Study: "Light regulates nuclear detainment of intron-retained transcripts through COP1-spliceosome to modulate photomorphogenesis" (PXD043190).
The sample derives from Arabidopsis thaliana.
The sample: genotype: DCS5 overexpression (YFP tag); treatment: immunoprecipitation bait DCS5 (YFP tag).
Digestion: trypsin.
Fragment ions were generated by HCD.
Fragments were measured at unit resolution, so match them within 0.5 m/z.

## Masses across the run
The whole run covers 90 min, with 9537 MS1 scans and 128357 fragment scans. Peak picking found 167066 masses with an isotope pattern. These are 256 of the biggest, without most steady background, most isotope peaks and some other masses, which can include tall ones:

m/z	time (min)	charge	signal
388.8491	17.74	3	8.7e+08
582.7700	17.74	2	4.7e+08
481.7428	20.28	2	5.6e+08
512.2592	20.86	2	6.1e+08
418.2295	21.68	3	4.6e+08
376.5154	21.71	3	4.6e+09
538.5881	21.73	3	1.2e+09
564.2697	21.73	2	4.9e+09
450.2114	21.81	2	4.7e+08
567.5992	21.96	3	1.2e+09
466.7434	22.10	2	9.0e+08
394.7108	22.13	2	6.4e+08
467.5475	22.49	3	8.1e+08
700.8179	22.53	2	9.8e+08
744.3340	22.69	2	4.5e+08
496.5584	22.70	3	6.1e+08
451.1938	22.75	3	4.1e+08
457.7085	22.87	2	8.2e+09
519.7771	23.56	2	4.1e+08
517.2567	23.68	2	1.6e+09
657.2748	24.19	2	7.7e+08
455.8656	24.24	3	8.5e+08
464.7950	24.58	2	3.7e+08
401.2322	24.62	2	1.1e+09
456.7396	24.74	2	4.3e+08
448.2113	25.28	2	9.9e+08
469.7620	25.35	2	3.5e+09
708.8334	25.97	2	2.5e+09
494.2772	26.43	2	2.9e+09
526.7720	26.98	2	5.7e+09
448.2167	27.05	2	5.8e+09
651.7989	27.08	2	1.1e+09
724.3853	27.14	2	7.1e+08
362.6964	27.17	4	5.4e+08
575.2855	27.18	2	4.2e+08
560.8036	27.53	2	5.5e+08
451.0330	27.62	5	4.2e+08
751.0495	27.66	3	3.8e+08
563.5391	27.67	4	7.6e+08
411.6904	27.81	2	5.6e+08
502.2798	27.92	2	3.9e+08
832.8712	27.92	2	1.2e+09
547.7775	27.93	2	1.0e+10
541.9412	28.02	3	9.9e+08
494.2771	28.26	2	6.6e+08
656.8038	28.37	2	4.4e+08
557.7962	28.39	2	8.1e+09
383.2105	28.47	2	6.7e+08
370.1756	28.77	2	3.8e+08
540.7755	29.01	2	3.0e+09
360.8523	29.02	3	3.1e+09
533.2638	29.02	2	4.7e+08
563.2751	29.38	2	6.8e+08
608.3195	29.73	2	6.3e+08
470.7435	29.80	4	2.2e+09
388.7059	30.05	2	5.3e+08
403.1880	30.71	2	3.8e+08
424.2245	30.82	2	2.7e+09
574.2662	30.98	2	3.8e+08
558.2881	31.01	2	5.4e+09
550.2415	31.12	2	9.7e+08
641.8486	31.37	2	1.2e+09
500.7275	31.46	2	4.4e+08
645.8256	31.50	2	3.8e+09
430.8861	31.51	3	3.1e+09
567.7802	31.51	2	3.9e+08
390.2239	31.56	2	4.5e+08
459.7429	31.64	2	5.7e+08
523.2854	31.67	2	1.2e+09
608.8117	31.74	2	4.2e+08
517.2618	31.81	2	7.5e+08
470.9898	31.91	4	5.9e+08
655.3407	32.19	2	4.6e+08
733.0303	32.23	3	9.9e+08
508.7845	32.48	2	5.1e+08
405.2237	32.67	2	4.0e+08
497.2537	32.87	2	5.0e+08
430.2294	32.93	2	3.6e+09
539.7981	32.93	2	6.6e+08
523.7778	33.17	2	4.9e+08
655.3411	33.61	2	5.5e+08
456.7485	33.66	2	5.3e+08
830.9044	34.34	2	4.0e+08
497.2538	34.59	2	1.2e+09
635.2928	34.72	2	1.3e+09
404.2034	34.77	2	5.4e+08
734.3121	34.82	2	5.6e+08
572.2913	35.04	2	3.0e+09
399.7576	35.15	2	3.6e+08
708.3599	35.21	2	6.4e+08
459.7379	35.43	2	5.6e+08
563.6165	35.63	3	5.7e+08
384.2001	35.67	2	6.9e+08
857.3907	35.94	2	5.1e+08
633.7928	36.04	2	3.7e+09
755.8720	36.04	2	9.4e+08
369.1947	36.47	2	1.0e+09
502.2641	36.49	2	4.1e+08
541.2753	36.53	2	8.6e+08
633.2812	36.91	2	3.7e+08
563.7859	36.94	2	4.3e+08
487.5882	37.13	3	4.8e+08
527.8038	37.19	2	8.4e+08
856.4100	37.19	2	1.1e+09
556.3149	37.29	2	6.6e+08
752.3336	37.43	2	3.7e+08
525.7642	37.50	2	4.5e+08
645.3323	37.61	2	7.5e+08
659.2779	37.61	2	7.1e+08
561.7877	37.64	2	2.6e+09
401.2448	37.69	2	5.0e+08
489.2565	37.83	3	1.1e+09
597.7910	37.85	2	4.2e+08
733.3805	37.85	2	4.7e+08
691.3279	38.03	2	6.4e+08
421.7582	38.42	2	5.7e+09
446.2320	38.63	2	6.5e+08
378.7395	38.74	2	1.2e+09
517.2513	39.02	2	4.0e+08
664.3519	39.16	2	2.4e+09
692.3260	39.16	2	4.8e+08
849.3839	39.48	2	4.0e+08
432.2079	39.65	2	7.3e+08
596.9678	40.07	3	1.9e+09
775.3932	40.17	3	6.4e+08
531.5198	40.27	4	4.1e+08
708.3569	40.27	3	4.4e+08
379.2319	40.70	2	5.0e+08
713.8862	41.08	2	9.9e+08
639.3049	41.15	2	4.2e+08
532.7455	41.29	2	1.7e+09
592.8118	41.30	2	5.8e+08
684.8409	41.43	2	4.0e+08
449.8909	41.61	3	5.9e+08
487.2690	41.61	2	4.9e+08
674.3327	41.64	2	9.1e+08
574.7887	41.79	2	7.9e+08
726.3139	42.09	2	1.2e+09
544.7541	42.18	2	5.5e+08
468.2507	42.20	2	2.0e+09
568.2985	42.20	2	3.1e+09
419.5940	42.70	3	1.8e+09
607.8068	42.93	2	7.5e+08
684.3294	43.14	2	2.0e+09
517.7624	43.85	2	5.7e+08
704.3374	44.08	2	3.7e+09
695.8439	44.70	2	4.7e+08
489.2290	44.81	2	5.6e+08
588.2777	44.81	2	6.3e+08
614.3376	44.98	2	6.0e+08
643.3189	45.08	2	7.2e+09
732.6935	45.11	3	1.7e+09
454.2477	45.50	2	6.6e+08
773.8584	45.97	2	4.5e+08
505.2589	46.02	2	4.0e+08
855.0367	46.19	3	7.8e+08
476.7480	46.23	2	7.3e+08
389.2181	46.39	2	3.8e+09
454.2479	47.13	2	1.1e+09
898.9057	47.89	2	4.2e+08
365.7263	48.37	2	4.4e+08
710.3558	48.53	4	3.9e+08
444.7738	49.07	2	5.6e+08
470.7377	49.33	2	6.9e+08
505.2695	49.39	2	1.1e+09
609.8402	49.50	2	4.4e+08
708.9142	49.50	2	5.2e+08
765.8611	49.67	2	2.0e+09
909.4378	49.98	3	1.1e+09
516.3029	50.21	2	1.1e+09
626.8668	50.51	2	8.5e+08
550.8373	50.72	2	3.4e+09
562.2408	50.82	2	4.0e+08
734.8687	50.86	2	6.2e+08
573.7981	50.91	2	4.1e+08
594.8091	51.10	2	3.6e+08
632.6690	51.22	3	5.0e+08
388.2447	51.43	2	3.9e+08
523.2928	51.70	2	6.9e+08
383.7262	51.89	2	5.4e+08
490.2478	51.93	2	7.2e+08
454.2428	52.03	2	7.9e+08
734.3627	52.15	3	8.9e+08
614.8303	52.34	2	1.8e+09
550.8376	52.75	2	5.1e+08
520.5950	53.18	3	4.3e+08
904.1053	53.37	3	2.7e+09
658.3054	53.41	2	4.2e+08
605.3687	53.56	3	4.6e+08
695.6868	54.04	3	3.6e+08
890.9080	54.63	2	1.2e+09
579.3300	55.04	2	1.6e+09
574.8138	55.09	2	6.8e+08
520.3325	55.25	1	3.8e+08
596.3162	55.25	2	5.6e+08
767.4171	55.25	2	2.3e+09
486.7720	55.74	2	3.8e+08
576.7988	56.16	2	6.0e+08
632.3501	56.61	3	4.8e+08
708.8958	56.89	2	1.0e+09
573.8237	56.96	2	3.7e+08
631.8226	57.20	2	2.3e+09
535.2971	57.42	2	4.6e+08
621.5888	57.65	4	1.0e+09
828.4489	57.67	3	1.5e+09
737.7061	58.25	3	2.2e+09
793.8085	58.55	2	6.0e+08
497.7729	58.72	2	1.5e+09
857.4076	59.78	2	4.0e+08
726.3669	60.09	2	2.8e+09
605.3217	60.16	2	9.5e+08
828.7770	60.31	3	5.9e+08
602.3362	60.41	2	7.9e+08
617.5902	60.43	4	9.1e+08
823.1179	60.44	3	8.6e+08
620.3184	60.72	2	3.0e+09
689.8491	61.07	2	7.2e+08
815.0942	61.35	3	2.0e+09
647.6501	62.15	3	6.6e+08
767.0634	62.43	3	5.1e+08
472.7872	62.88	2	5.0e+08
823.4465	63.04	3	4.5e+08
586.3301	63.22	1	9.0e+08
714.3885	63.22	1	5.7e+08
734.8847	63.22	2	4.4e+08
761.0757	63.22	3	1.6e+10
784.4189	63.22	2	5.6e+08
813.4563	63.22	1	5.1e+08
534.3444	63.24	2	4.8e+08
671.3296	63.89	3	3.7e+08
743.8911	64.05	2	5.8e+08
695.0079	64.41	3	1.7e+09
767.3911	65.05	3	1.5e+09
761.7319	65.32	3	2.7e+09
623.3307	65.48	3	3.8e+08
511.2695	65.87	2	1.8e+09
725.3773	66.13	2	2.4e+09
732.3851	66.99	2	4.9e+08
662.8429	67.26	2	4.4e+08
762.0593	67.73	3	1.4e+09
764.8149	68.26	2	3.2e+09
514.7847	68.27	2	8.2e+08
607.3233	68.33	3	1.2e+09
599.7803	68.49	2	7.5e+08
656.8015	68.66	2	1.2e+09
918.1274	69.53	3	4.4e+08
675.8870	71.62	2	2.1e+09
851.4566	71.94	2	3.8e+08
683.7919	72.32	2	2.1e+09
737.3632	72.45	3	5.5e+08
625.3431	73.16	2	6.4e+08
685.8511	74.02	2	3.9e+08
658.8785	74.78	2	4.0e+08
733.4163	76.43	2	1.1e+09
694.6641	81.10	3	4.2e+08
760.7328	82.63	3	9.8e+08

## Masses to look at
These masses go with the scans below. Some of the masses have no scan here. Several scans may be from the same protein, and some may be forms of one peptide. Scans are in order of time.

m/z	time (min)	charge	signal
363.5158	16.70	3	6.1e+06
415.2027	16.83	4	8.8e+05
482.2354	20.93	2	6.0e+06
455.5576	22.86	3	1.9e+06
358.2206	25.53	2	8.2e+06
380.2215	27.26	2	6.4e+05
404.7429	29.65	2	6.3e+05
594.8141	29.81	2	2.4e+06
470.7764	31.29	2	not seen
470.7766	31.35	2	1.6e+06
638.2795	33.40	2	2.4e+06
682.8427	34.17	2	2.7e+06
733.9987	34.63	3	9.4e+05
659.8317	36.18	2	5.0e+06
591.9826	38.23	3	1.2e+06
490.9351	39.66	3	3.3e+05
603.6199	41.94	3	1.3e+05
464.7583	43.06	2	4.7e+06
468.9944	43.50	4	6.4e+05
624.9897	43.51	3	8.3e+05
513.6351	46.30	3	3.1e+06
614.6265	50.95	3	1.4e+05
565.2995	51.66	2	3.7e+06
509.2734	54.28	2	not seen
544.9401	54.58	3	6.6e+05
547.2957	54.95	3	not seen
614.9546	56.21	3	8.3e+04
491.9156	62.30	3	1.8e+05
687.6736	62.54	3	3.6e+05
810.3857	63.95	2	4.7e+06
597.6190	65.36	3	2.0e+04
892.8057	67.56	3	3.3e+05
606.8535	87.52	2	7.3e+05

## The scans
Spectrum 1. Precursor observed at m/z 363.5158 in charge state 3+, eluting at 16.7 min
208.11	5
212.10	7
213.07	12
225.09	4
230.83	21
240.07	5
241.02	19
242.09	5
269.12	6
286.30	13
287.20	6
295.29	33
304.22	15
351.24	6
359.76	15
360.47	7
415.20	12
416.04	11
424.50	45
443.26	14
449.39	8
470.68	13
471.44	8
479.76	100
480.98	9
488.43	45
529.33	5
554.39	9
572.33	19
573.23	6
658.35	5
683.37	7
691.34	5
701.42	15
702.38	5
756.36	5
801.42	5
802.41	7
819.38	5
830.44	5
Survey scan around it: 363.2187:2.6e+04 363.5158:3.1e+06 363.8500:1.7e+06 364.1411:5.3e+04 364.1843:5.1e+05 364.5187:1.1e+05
Fragment ions: none
Shortlist: unknown

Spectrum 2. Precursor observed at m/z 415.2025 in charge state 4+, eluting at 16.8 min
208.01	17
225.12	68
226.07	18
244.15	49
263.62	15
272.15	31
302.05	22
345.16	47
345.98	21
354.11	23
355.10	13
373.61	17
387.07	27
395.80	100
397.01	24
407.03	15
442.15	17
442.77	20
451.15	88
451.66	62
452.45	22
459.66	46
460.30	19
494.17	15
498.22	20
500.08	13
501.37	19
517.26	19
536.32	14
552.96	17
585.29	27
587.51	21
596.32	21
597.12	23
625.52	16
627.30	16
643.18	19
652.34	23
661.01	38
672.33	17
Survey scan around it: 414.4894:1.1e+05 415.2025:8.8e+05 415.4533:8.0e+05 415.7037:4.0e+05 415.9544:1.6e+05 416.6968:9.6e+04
Fragment ions: none
Shortlist: unknown

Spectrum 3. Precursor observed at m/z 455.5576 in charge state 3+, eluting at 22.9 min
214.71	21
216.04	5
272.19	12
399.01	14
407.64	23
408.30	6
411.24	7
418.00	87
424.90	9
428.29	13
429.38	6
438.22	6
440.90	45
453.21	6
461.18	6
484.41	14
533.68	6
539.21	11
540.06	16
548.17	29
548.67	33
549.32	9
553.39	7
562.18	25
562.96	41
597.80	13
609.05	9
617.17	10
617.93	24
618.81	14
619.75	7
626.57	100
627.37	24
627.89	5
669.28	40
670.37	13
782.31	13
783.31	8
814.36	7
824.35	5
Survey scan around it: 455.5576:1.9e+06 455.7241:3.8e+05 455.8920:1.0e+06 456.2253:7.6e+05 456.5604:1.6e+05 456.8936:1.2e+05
Fragment ions: none
Shortlist: no confident match

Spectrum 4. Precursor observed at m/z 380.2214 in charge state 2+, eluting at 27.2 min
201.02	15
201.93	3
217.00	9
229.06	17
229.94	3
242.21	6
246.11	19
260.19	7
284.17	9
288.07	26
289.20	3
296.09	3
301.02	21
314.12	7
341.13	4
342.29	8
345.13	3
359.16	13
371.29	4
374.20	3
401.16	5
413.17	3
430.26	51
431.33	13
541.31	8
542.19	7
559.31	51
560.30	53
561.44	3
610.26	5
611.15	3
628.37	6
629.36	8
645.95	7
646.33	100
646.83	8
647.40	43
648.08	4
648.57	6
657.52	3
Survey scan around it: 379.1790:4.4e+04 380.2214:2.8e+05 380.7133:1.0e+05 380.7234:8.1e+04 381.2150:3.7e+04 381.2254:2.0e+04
Fragment ions:
246.11  y2
359.16  y3
430.26  y4
559.31  y5
646.33  y6
201.02  b2
401.16  b4
229.06  y2-NH3
541.31  y5-H2O
628.37  y6-H2O
629.36  y6-NH3
431.33  y4 M+1
Shortlist:
1. LSEAIAR - medium, 70%
2. ISEAIAR - very low, 20%
The I/L forms fit the peaks equally well.
From: DNA replication licensing factor MCM6 (MCM6, F4KAB8) (or a close relative)

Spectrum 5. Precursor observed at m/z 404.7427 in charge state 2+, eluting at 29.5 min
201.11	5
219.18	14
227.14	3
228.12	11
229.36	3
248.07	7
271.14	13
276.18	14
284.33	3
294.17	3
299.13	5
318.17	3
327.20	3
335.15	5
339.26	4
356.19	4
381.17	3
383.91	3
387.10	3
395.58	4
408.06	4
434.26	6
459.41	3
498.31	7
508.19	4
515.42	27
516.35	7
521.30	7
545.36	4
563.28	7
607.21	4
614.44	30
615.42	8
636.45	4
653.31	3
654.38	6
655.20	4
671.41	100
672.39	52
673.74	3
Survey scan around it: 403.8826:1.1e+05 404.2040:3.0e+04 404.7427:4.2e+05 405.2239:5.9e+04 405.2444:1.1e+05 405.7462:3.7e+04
Fragment ions:
515.42  y5
614.44  y6
671.41  y7
294.17  b3
521.30  b6
271.14  y2-NH3
498.31  y5-NH3
654.38  y7-NH3
276.18  b3-H2O
516.35  y5 M+1
615.42  y6 M+1
672.39  y7 M+1
Shortlist:
1. HGVGGLLR - high, 99%
From: Protein virilizer homolog (VIR, F4J8G7)

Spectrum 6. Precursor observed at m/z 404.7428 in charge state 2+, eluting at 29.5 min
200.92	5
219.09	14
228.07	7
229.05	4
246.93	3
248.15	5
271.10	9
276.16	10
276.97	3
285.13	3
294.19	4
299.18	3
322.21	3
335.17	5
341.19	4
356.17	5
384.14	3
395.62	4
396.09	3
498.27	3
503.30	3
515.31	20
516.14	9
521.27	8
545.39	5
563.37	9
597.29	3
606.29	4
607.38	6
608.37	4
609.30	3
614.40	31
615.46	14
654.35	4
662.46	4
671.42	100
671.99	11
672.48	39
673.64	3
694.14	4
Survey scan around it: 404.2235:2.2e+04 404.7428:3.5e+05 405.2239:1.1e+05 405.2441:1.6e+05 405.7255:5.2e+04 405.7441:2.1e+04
Same precursor as scan 5 and at about the same time. Shared peaks include scan 5's b3, b6, y5, y6 and y7.
Fragment ions:
515.31  y5
614.40  y6
671.42  y7
294.19  b3
521.27  b6
271.10  y2-NH3
498.27  y5-NH3
654.35  y7-NH3
276.16  b3-H2O
503.30  b6-H2O
615.46  y6 M+1
Shortlist:
1. HGVGGLLR - high, 99%
From: Protein virilizer homolog (VIR, F4J8G7)

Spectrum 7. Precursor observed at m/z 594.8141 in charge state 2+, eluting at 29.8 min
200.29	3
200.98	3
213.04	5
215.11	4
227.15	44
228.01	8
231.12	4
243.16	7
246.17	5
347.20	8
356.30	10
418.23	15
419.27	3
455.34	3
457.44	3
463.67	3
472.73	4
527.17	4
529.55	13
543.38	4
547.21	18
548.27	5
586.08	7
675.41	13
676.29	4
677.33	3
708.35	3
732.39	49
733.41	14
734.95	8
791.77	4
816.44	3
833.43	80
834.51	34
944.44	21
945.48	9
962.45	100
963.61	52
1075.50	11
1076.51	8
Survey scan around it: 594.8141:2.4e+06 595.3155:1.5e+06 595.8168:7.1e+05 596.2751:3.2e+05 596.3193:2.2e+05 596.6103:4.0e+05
Fragment ions:
246.17  y2
347.20  y3
418.23  y4
547.21  y5
675.41  y6
732.39  y7
833.43  y8
962.45  y9
1075.50  y10
227.15  b2
356.30  b3
457.44  b4
816.44  y8-NH3
944.44  y9-H2O
529.55  y10-H2O++
419.27  y4 M+1
548.27  y5 M+1
676.29  y6 M+1
733.41  y7 M+1
834.51  y8 M+1
945.48  y9-H2O M+1
963.61  y9 M+1
1076.51  y10 M+1
Shortlist:
1. LLETGQEATAR - high, 99%
From: Regulator of Vps4 activity in the MVB pathway protein (ISTL1, F4HUX0)

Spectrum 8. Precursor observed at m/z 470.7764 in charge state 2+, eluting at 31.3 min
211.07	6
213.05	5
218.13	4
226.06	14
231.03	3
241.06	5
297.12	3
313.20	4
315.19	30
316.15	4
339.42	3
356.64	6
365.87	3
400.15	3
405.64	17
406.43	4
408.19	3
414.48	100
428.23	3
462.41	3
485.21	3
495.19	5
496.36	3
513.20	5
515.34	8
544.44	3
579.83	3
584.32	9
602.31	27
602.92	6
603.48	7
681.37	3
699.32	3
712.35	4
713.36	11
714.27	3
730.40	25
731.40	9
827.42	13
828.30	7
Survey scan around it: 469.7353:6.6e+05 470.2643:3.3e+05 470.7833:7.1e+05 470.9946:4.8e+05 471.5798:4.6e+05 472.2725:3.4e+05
Fragment ions:
218.13  y2
315.19  y3
428.23  y4
515.34  y5
602.31  y6
730.40  y7
827.42  y8
414.48  y8++
211.07  b2
513.20  b5
297.12  y3-H2O
584.32  y6-H2O
712.35  y7-H2O
713.36  y7-NH3
408.19  b4-H2O
495.19  b5-H2O
485.21  a5
714.27  y7-NH3 M+1
731.40  y7 M+1
828.30  y8 M+1
Shortlist:
1. LPQSSLPAK - high, 99%
From: Protein virilizer homolog (VIR, F4J8G7)

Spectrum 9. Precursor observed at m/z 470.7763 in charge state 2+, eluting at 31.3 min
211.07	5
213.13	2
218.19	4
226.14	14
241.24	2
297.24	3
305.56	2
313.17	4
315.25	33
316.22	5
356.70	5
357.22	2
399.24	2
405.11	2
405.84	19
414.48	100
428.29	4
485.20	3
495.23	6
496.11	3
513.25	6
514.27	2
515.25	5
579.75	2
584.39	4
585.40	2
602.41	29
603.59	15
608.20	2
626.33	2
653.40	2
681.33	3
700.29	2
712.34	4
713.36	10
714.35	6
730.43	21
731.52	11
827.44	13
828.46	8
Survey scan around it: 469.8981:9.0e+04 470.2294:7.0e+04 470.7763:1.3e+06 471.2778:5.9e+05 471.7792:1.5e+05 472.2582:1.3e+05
Same precursor as scan 8 and at about the same time. The peaks in common include that scan's y2, y3, y4, y5, y6, y7, y8 and y8++.
Fragment ions:
218.19  y2
315.25  y3
428.29  y4
515.25  y5
602.41  y6
730.43  y7
827.44  y8
414.48  y8++
211.07  b2
513.25  b5
626.33  b6
297.24  y3-H2O
584.39  y6-H2O
712.34  y7-H2O
713.36  y7-NH3
495.23  b5-H2O
514.27  b5 M+1
603.59  y6 M+1
714.35  y7-NH3 M+1
731.52  y7 M+1
828.46  y8 M+1
Shortlist:
1. LPQSSLPAK - high, 99%
From: Protein virilizer homolog (VIR, F4J8G7)

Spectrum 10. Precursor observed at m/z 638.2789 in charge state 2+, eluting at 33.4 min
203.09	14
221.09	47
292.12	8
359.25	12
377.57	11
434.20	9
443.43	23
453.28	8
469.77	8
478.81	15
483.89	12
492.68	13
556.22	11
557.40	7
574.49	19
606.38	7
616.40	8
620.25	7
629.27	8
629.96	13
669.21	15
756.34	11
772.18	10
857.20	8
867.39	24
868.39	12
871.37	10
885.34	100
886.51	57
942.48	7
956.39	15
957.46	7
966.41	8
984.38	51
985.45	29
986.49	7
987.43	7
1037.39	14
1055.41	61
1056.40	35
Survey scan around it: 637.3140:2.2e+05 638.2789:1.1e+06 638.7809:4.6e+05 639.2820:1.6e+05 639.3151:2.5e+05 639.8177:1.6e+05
Fragment ions:
221.09  y2
292.12  y3
453.28  b4
669.21  b6
756.34  b7
885.34  b8
443.43  b8++
984.38  b9
492.68  b9++
1055.41  b10
203.09  y2-H2O
867.39  b8-H2O
966.41  b9-H2O
1037.39  b10-H2O
956.39  a9
629.27  precursor-H2O++
868.39  b8-H2O M+1
886.51  b8 M+1
985.45  b9 M+1
1056.40  b10 M+1
Shortlist:
1. LSHDTDSEVAMA - high, 99%
From: 26S proteasome non-ATPase regulatory subunit 2 homolog B (RPN1B, Q6XJG8)

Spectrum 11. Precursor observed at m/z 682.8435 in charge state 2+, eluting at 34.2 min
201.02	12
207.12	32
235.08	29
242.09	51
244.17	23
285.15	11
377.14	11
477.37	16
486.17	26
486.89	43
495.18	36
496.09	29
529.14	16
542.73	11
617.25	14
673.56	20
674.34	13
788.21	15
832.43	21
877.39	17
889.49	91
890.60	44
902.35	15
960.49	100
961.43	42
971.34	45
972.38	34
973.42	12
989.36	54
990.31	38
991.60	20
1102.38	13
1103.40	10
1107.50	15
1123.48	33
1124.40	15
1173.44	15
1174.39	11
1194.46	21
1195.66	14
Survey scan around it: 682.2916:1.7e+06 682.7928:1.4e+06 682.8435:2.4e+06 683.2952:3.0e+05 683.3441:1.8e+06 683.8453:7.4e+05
Fragment ions:
617.25  y5
832.43  y7
889.49  y8
960.49  y9
1123.48  y10
1194.46  y11
242.09  b3
486.17  y4-NH3
377.14  a4
890.60  y8 M+1
961.43  y9 M+1
1124.40  y10 M+1
Shortlist:
1. GIAYAGSQNDQIK - high, 99%
From: 26S proteasome non-ATPase regulatory subunit 2 homolog B (RPN1B, Q6XJG8)

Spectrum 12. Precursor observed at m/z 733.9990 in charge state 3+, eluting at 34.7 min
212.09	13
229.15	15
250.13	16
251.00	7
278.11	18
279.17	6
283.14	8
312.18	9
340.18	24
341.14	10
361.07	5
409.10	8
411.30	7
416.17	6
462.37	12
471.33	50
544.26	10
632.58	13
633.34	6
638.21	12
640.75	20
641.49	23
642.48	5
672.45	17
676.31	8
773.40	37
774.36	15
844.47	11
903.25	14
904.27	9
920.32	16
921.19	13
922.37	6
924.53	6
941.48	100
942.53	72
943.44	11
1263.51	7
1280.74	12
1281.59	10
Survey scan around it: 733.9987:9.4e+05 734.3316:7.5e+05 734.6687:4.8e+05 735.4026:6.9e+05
Fragment ions:
416.17  y4
544.26  y5
672.45  y6
773.40  y7
844.47  y8
941.48  y9
471.33  y9++
1280.74  y13
640.75  y13++
676.31  y14++
278.11  b2
409.10  b3
638.21  b5
920.32  b8
312.18  y3-NH3
924.53  y9-NH3
903.25  b8-NH3
250.13  a2
774.36  y7 M+1
904.27  b8-NH3 M+1
942.53  y9 M+1
1281.59  y13 M+1
Shortlist:
1. NYMNDPNAPGGQPATQQSGPR - high, 99%
From: Serrate RNA effector molecule (SE, Q9ZVD0)

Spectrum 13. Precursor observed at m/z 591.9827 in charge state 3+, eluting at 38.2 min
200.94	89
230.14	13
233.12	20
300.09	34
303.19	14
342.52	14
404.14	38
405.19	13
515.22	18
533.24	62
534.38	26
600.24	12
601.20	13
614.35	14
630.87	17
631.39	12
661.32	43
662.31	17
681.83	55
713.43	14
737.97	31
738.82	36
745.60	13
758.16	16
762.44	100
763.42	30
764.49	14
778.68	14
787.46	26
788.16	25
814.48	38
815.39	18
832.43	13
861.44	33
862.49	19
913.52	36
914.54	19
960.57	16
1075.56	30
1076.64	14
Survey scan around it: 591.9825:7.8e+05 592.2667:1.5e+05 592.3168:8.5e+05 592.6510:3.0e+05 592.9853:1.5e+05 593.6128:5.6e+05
Fragment ions: none
Shortlist: none found

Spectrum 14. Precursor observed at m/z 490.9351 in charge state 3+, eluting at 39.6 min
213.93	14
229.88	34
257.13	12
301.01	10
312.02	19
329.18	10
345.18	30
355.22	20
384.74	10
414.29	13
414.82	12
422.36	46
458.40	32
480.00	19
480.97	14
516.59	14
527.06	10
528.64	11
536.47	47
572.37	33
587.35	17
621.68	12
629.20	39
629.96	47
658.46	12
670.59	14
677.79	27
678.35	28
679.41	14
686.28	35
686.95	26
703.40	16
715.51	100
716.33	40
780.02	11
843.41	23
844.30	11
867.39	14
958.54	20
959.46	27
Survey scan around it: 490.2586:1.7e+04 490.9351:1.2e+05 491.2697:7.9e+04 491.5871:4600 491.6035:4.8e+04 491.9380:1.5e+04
Fragment ions:
345.18  y3
458.40  y4
229.88  y4++
587.35  y5
658.46  y6
715.51  y7
843.41  y8
422.36  y8++
958.54  y9
480.00  y9++
536.47  y10++
629.20  y12++
686.28  y13++
213.93  b2
329.18  b3
312.02  b3-NH3
301.01  a3
257.13  y2-NH3 or b5++
716.33  y7 M+1
844.30  y8 M+1
Shortlist:
1. VNDALDKGAEIAVR - high, 99%
From: Aldehyde dehydrogenase 22A1 (ALDH22A1, Q0WSF1)

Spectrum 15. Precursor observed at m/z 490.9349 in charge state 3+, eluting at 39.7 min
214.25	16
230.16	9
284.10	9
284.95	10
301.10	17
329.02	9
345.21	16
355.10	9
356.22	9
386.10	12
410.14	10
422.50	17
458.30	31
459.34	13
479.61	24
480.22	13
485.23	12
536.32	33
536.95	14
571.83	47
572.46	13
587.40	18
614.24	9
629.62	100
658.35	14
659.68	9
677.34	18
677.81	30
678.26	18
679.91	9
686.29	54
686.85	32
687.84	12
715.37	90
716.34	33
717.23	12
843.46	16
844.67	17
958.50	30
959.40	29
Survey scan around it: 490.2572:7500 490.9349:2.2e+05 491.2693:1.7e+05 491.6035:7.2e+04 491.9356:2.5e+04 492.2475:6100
The same precursor as scan 14 and at about the same time. The peaks in common include scan 14's y7, y8, y8++, y9, y9++, y10++, y12++ and y13++.
Fragment ions:
345.21  y3
458.30  y4
587.40  y5
658.35  y6
715.37  y7
843.46  y8
422.50  y8++
958.50  y9
479.61  y9++
536.32  y10++
571.83  y11++
629.62  y12++
686.29  y13++
329.02  b3
677.34  y13-H2O++
301.10  a3
459.34  y4 M+1
716.34  y7 M+1
Shortlist:
1. VNDALDKGAEIAVR - high, 99%
From: Aldehyde dehydrogenase 22A1 (ALDH22A1, Q0WSF1)

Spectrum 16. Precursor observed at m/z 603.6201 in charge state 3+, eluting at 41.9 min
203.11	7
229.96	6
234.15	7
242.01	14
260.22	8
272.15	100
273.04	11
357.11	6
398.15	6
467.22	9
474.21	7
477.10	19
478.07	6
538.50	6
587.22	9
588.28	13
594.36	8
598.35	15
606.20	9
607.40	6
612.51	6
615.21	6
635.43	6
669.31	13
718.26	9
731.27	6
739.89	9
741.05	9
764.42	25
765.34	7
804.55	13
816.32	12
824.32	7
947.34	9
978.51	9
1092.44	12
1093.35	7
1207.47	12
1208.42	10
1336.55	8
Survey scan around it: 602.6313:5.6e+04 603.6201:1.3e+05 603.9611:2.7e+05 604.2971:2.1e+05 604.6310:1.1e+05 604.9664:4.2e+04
Fragment ions: none
Shortlist: no reliable match

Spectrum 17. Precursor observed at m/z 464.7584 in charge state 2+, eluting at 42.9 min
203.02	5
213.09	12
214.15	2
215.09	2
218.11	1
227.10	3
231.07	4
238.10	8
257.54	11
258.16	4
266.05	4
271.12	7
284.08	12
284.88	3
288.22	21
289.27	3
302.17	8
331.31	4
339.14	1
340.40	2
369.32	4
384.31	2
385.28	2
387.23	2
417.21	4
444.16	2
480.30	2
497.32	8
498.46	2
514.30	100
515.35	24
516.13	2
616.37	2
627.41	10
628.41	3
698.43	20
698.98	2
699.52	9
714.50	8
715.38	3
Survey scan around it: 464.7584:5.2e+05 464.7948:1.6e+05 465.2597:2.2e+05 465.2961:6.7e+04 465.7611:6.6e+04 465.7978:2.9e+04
Fragment ions:
514.30  y4
257.54  y4++
627.41  y5
203.02  b2
302.17  b3
284.08  y2 or b3-H2O
515.35  y4 M+1
628.41  y5 M+1
Shortlist:
1. MAVIVMHK - fairly high, 95%
From: DNA-directed RNA polymerase (AT9943_LOCUS7537, A0A7G2E8K7)

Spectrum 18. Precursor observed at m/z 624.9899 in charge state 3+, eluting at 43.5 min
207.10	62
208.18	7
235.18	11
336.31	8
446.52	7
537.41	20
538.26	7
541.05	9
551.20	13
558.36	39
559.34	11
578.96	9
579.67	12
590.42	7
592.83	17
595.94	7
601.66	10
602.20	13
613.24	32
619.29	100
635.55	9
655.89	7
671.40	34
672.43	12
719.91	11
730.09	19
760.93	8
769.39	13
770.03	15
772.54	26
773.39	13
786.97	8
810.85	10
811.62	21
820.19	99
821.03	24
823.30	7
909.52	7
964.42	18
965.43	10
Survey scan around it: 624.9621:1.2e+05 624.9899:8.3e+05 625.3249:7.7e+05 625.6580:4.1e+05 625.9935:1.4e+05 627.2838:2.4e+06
Fragment ions:
558.36  y5
671.40  y6
772.54  y7
909.52  y8
719.91  y12++
769.39  y13++
820.19  y14++
595.94  y15+++
235.18  b2
964.42  b8
551.20  b9++
602.20  b10++
592.83  b10-H2O++
207.10  a2
619.29  precursor-H2O+++
559.34  y5 M+1
672.43  y6 M+1
773.39  y7 M+1
965.43  b8 M+1
Shortlist:
1. SFTVEREDHTIGNIVR - fairly high, 90%
From: DNA-directed RNA polymerases II, IV and V subunit 11 (NRPB11, Q38859)

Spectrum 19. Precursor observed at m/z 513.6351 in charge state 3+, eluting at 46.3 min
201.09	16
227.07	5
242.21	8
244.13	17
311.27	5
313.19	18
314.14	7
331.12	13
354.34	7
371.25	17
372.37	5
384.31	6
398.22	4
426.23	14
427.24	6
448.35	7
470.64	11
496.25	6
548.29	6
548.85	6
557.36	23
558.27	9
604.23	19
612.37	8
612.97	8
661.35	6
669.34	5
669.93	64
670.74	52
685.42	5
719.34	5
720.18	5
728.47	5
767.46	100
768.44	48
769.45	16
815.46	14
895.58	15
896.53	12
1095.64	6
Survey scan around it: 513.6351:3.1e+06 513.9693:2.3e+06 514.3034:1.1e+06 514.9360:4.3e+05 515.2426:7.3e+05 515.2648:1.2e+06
Fragment ions:
371.25  y3
557.36  y5
767.46  y7
384.31  y7++
895.58  y8
448.35  y8++
1095.64  y10
548.29  y10++
612.37  y11++
669.93  y12++
719.34  y13++
201.09  b2
426.23  b4-H2O or b8-H2O++
372.37  y3 M+1
558.27  y5 M+1
768.44  y7 M+1
Shortlist:
1. TVDQSLKPISVPVR - high, 99%
From: 26S proteasome non-ATPase regulatory subunit 2 homolog B (RPN1B, Q6XJG8)

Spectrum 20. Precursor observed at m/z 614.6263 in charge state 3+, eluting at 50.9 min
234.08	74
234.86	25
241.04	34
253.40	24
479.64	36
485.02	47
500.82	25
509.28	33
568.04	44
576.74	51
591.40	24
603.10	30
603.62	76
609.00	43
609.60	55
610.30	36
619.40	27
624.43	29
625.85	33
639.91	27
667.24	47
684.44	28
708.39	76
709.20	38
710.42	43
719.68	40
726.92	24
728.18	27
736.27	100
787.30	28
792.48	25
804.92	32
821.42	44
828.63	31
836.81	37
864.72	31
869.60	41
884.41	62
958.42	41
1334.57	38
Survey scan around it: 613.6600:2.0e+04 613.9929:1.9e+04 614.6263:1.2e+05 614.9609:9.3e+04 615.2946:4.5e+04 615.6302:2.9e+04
Fragment ions:
234.08  y2
708.39  y6
821.42  y7
958.42  y8
479.64  y8++
610.30  y10++
667.24  y11++
736.27  y12++
792.48  y13++
864.72  y15++
576.74  y15+++
509.28  b5
624.43  b6
884.41  b8
568.04  b10++
804.92  b14++
726.92  y12-H2O++
609.00  precursor-H2O+++
709.20  y6 M+1
Shortlist:
1. NGSLHDFLHLSEEESK - high, 99%
From: Protein STRUBBELIG-RECEPTOR FAMILY 6 (SRF6, Q9C8M9)

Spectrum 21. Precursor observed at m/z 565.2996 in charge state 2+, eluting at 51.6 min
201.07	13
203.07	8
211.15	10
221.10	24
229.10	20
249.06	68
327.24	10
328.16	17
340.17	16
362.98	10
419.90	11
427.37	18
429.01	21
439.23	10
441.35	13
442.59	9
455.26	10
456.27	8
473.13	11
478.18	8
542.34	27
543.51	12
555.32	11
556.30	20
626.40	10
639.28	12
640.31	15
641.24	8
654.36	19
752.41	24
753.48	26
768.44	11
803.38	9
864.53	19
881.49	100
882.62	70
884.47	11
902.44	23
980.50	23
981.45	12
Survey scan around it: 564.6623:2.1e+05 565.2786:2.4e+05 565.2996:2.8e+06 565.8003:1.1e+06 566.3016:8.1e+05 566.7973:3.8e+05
Fragment ions:
249.06  y2
427.37  b4
542.34  b5
639.28  b6
752.41  b7
881.49  b8
441.35  b8++
980.50  b9
556.30  precursor-H2O++
543.51  b5 M+1
882.62  b8 M+1
981.45  b9 M+1
Shortlist:
1. LKGQDPLEVM - high, 99%
From: Serrate RNA effector molecule (SE, Q9ZVD0)

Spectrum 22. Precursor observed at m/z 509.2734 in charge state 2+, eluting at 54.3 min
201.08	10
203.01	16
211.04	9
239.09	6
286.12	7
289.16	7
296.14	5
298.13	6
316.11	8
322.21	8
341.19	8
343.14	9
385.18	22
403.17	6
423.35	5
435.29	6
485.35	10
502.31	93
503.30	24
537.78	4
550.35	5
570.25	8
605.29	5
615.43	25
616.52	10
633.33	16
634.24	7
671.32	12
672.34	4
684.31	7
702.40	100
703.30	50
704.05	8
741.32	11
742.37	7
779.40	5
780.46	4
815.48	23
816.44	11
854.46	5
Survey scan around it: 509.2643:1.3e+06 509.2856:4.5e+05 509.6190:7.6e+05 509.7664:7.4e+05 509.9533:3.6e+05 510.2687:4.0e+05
Fragment ions:
502.31  y4
615.43  y5
702.40  y6
815.48  y7
203.01  b2
316.11  b3
403.17  b4
289.16  y2-NH3
485.35  y4-NH3
298.13  b3-H2O
385.18  b4-H2O
503.30  y4 M+1
616.52  y5 M+1
703.30  y6 M+1
816.44  y7 M+1
Shortlist:
1. SDISLPVMR - high, 99%
From: Guanine nucleotide exchange factor SPIKE 1 (SPK1, Q8SAB7)

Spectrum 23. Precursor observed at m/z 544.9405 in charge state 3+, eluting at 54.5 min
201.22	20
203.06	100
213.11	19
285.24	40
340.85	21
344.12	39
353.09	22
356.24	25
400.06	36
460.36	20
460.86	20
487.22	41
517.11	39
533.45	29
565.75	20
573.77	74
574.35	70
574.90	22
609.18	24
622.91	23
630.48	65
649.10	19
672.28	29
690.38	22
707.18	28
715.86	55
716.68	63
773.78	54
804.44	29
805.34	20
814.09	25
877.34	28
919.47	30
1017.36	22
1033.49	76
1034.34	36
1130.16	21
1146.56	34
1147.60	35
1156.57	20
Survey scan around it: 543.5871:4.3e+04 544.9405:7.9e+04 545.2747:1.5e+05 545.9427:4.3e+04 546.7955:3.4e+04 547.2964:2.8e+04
Fragment ions:
690.38  y6
1033.49  y9
517.11  y9++
1146.56  y10
573.77  y10++
630.48  y11++
715.86  y13++
773.78  y14++
203.06  b2
487.22  b5
672.28  y6-H2O
356.24  b4-H2O
1034.34  y9 M+1
Shortlist:
1. SDGNILDDLNEATKK - fairly high, 90%
From: Protein COLD-REGULATED 15B, chloroplastic (COR15B, Q9SIN5)

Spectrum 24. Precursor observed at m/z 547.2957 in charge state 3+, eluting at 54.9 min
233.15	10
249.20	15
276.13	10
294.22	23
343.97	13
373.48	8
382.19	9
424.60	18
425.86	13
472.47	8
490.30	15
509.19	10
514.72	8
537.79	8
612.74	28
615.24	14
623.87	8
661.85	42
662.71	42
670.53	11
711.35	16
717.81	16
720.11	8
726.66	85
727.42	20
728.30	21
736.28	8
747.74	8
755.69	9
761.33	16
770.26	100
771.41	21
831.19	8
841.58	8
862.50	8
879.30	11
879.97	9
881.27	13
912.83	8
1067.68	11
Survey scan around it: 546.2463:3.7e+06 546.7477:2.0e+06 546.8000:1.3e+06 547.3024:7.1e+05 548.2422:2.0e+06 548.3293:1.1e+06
Fragment ions:
294.22  y2
615.24  y5
728.30  y6
841.58  y7
1067.68  y9
612.74  y10++
661.85  y11++
726.66  y12++
770.26  y13++
670.53  b6
747.74  b13++
276.13  y2-H2O
711.35  y6-NH3
Shortlist:
1. TSEVRPELLYGTFK - high, 99%
From: DNA replication licensing factor MCM6 (MCM6, F4KAB8)

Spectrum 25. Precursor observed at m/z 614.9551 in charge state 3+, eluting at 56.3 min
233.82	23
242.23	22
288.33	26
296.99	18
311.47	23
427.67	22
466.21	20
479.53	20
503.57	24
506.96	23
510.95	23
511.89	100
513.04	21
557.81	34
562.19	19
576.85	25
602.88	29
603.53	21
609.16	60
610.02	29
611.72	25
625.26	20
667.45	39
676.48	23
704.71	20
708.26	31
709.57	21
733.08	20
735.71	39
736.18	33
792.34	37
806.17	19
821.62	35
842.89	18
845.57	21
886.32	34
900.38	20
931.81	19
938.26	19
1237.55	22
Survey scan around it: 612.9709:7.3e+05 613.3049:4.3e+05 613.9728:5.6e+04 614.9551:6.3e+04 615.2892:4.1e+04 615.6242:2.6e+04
Relative to scan 20, the neutral mass is about 0.99 Da heavier. Recurring here: scan 20's y6, y7, y8++, y11++, y13++ and y15+++.
Fragment ions:
708.26  y6
821.62  y7
479.53  y8++
667.45  y11++
735.71  y12++
792.34  y13++
557.81  y14+++
576.85  y15+++
625.26  b6
511.89  b9++
611.72  b11++
676.48  b12++
602.88  b11-H2O++
609.16  precursor-H2O+++
Shortlist:
1. N[+0.9840]GSLHDFLHLSEEESK - fairly high, 95%
From: Protein STRUBBELIG-RECEPTOR FAMILY 6 (SRF6, Q9C8M9)

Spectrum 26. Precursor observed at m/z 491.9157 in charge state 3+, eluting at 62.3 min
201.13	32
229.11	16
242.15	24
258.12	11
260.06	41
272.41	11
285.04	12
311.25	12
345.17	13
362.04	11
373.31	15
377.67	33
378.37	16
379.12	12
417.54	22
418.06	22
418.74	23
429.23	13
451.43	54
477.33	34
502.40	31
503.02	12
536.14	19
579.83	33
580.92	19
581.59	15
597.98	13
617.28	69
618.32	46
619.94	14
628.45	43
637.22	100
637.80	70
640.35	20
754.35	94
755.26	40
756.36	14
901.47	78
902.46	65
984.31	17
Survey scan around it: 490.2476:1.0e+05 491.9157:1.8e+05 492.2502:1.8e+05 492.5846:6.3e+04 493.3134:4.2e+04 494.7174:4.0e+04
Fragment ions:
502.40  y4
617.28  y5
754.35  y6
377.67  y6++
901.47  y7
451.43  y7++
536.14  y9++
579.83  y10++
637.22  y11++
201.13  b2
429.23  b8++
755.26  y6 M+1
Shortlist:
1. SLDSGLFHDIVDR - high, 99%
From: Protein virilizer homolog (VIR, F4J8G7)

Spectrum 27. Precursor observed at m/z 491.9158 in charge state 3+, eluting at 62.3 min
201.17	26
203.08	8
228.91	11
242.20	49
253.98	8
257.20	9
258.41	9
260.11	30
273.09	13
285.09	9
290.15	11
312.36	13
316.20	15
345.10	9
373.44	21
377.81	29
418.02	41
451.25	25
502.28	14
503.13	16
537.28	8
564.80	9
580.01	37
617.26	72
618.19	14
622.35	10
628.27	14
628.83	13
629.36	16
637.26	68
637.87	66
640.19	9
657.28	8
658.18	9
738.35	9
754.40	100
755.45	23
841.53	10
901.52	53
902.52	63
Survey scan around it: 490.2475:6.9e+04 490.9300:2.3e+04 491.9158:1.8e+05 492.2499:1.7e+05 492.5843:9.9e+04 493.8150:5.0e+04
Same precursor as scan 26 and at about the same time. The peaks in common include scan 26's y4, y5, y6, y6++, y7, y7++, y10++ and y11++.
Fragment ions:
290.15  y2
502.28  y4
617.26  y5
754.40  y6
377.81  y6++
901.52  y7
451.25  y7++
580.01  y10++
637.26  y11++
201.17  b2
316.20  b3
273.09  y2-NH3
628.27  y11-H2O++
618.19  y5 M+1
755.45  y6 M+1
Shortlist:
1. SLDSGLFHDIVDR - high, 99%
From: Protein virilizer homolog (VIR, F4J8G7)

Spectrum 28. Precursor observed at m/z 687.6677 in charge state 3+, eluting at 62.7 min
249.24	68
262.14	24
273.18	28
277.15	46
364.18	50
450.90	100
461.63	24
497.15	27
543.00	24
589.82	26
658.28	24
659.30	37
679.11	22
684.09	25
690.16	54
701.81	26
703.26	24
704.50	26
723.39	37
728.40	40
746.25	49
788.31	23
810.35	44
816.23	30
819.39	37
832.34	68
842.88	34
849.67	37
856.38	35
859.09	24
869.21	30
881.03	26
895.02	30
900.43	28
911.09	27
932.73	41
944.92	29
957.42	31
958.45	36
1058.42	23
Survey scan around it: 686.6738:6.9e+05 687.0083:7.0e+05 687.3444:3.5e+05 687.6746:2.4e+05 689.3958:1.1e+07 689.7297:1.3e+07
Fragment ions:
659.30  y6
746.25  y7
900.43  y9
450.90  y9++
957.42  y10
1058.42  y11
849.67  y17++
277.15  b2
364.18  b3
728.40  b7
856.38  b8
701.81  b14++
249.24  a2
658.28  b13++ or y13-H2O++
Shortlist:
1. YISPGPIQFTGPGSDSLSHT - high, 99%
From: Pyrophosphate--fructose 6-phosphate 1-phosphotransferase subunit beta 1 (PFP-BETA1, Q8W4M5)

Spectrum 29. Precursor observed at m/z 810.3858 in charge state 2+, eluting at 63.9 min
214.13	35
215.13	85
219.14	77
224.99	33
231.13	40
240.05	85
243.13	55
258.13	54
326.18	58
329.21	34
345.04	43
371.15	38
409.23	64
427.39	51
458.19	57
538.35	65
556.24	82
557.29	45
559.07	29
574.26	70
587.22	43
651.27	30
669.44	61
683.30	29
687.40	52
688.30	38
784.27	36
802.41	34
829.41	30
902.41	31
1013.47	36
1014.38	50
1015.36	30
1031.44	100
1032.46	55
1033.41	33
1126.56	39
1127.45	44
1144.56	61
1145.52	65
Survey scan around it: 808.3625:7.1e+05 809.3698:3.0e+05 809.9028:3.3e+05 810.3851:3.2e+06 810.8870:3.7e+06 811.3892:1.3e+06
Fragment ions: none
Shortlist: none found

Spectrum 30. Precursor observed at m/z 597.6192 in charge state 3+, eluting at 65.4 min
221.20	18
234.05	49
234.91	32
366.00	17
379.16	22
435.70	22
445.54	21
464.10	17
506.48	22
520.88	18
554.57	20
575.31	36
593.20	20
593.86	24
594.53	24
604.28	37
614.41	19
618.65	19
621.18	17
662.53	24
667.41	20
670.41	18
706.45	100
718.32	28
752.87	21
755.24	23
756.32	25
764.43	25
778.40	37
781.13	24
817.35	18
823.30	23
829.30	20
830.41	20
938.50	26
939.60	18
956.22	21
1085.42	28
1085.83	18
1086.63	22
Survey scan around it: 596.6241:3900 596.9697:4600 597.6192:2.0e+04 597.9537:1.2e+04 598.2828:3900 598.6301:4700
Fragment ions:
234.05  y2
464.10  y4
593.20  y5
706.45  y6
755.24  y13++
823.30  b8
938.50  b9
1085.42  b10
575.31  y5-H2O
939.60  b9 M+1
Shortlist:
1. ALPHGMTDDFIEMVSK - fairly high, 90%
From: Protein STRUBBELIG-RECEPTOR FAMILY 6 (SRF6, Q9C8M9)

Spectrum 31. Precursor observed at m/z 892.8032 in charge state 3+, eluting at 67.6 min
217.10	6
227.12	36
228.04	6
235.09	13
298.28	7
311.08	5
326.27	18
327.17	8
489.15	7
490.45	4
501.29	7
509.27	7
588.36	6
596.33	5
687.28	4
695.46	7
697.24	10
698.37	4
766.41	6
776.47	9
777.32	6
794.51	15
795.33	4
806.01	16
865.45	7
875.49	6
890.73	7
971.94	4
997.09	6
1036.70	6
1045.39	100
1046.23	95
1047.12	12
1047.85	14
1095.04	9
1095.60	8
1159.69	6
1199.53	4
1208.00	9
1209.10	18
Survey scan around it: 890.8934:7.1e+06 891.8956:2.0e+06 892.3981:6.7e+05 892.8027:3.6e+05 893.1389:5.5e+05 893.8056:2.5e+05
Fragment ions: none
Shortlist: not identified

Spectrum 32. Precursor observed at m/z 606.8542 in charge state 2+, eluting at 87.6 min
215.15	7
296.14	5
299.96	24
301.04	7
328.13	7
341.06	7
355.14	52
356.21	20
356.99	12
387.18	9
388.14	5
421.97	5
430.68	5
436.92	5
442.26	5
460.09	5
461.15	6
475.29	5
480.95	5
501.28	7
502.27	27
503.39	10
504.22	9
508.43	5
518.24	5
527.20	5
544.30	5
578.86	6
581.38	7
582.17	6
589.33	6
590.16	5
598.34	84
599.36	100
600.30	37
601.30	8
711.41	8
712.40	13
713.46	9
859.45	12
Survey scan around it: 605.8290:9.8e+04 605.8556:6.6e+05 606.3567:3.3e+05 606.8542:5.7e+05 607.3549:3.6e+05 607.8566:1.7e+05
Fragment ions: none
Shortlist: unknown

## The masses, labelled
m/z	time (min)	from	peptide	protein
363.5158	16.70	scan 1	unknown	-
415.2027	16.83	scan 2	unknown	-
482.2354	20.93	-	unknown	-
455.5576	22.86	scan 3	unknown	-
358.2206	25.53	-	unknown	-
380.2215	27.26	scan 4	LSEAIAR (I or L uncertain)	MCM6 (or a close relative)
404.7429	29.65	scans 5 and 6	HGVGGLLR	VIR
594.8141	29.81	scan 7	LLETGQEATAR	ISTL1
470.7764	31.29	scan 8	LPQSSLPAK	VIR
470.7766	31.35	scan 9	LPQSSLPAK	VIR
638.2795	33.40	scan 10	LSHDTDSEVAMA	RPN1B
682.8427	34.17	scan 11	GIAYAGSQNDQIK	RPN1B
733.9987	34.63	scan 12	NYMNDPNAPGGQPATQQSGPR	SE
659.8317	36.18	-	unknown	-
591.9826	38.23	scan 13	unknown	-
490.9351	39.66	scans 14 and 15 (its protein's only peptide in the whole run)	VNDALDKGAEIAVR	ALDH22A1 (rests on one peptide)
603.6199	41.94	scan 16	unknown	-
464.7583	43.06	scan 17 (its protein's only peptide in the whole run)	MAVIVMHK	DNA-directed RNA polymerase (A0A7G2E8K7) (rests on one peptide)
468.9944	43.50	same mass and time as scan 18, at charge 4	SFTVEREDHTIGNIVR	NRPB11
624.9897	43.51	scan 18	SFTVEREDHTIGNIVR	NRPB11
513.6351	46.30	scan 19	TVDQSLKPISVPVR	RPN1B
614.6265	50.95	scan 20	NGSLHDFLHLSEEESK	SRF6
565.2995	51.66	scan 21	LKGQDPLEVM	SE
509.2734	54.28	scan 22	SDISLPVMR	SPK1
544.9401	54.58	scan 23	SDGNILDDLNEATKK	COR15B
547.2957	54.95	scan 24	TSEVRPELLYGTFK	MCM6
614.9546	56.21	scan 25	N[+0.9840]GSLHDFLHLSEEESK	SRF6
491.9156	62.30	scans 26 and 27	SLDSGLFHDIVDR	VIR
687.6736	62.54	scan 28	YISPGPIQFTGPGSDSLSHT	PFP-BETA1
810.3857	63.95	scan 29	unknown	-
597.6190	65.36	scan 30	ALPHGMTDDFIEMVSK	SRF6
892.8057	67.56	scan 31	unknown	-
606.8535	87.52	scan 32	unknown	-

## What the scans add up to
- Scans 4 and 24: 2 peptides of DNA replication licensing factor MCM6 (MCM6, F4KAB8). These scans cover residues 141-154 and 626-632 of its 831 residues. 1 of the peptides could also come from a close relative.
- Scans 5, 6, 8, 9, 26 and 27: 3 peptides of Protein virilizer homolog (VIR, F4J8G7). These scans cover residues 238-250, 777-784 and 1504-1512 of its 2138 residues.
- Scans 10, 11 and 19: 3 peptides of 26S proteasome non-ATPase regulatory subunit 2 homolog B (RPN1B, Q6XJG8). These scans cover residues 491-503, 695-706 and 814-827 of its 891 residues.
- Scans 12 and 21: 2 peptides of Serrate RNA effector molecule (SE, Q9ZVD0). These scans cover residues 459-468 and 542-562 of its 720 residues.
- Scans 20, 25 and 30: 2 peptides of Protein STRUBBELIG-RECEPTOR FAMILY 6 (SRF6, Q9C8M9). These scans cover residues 450-465 and 496-511 of its 719 residues.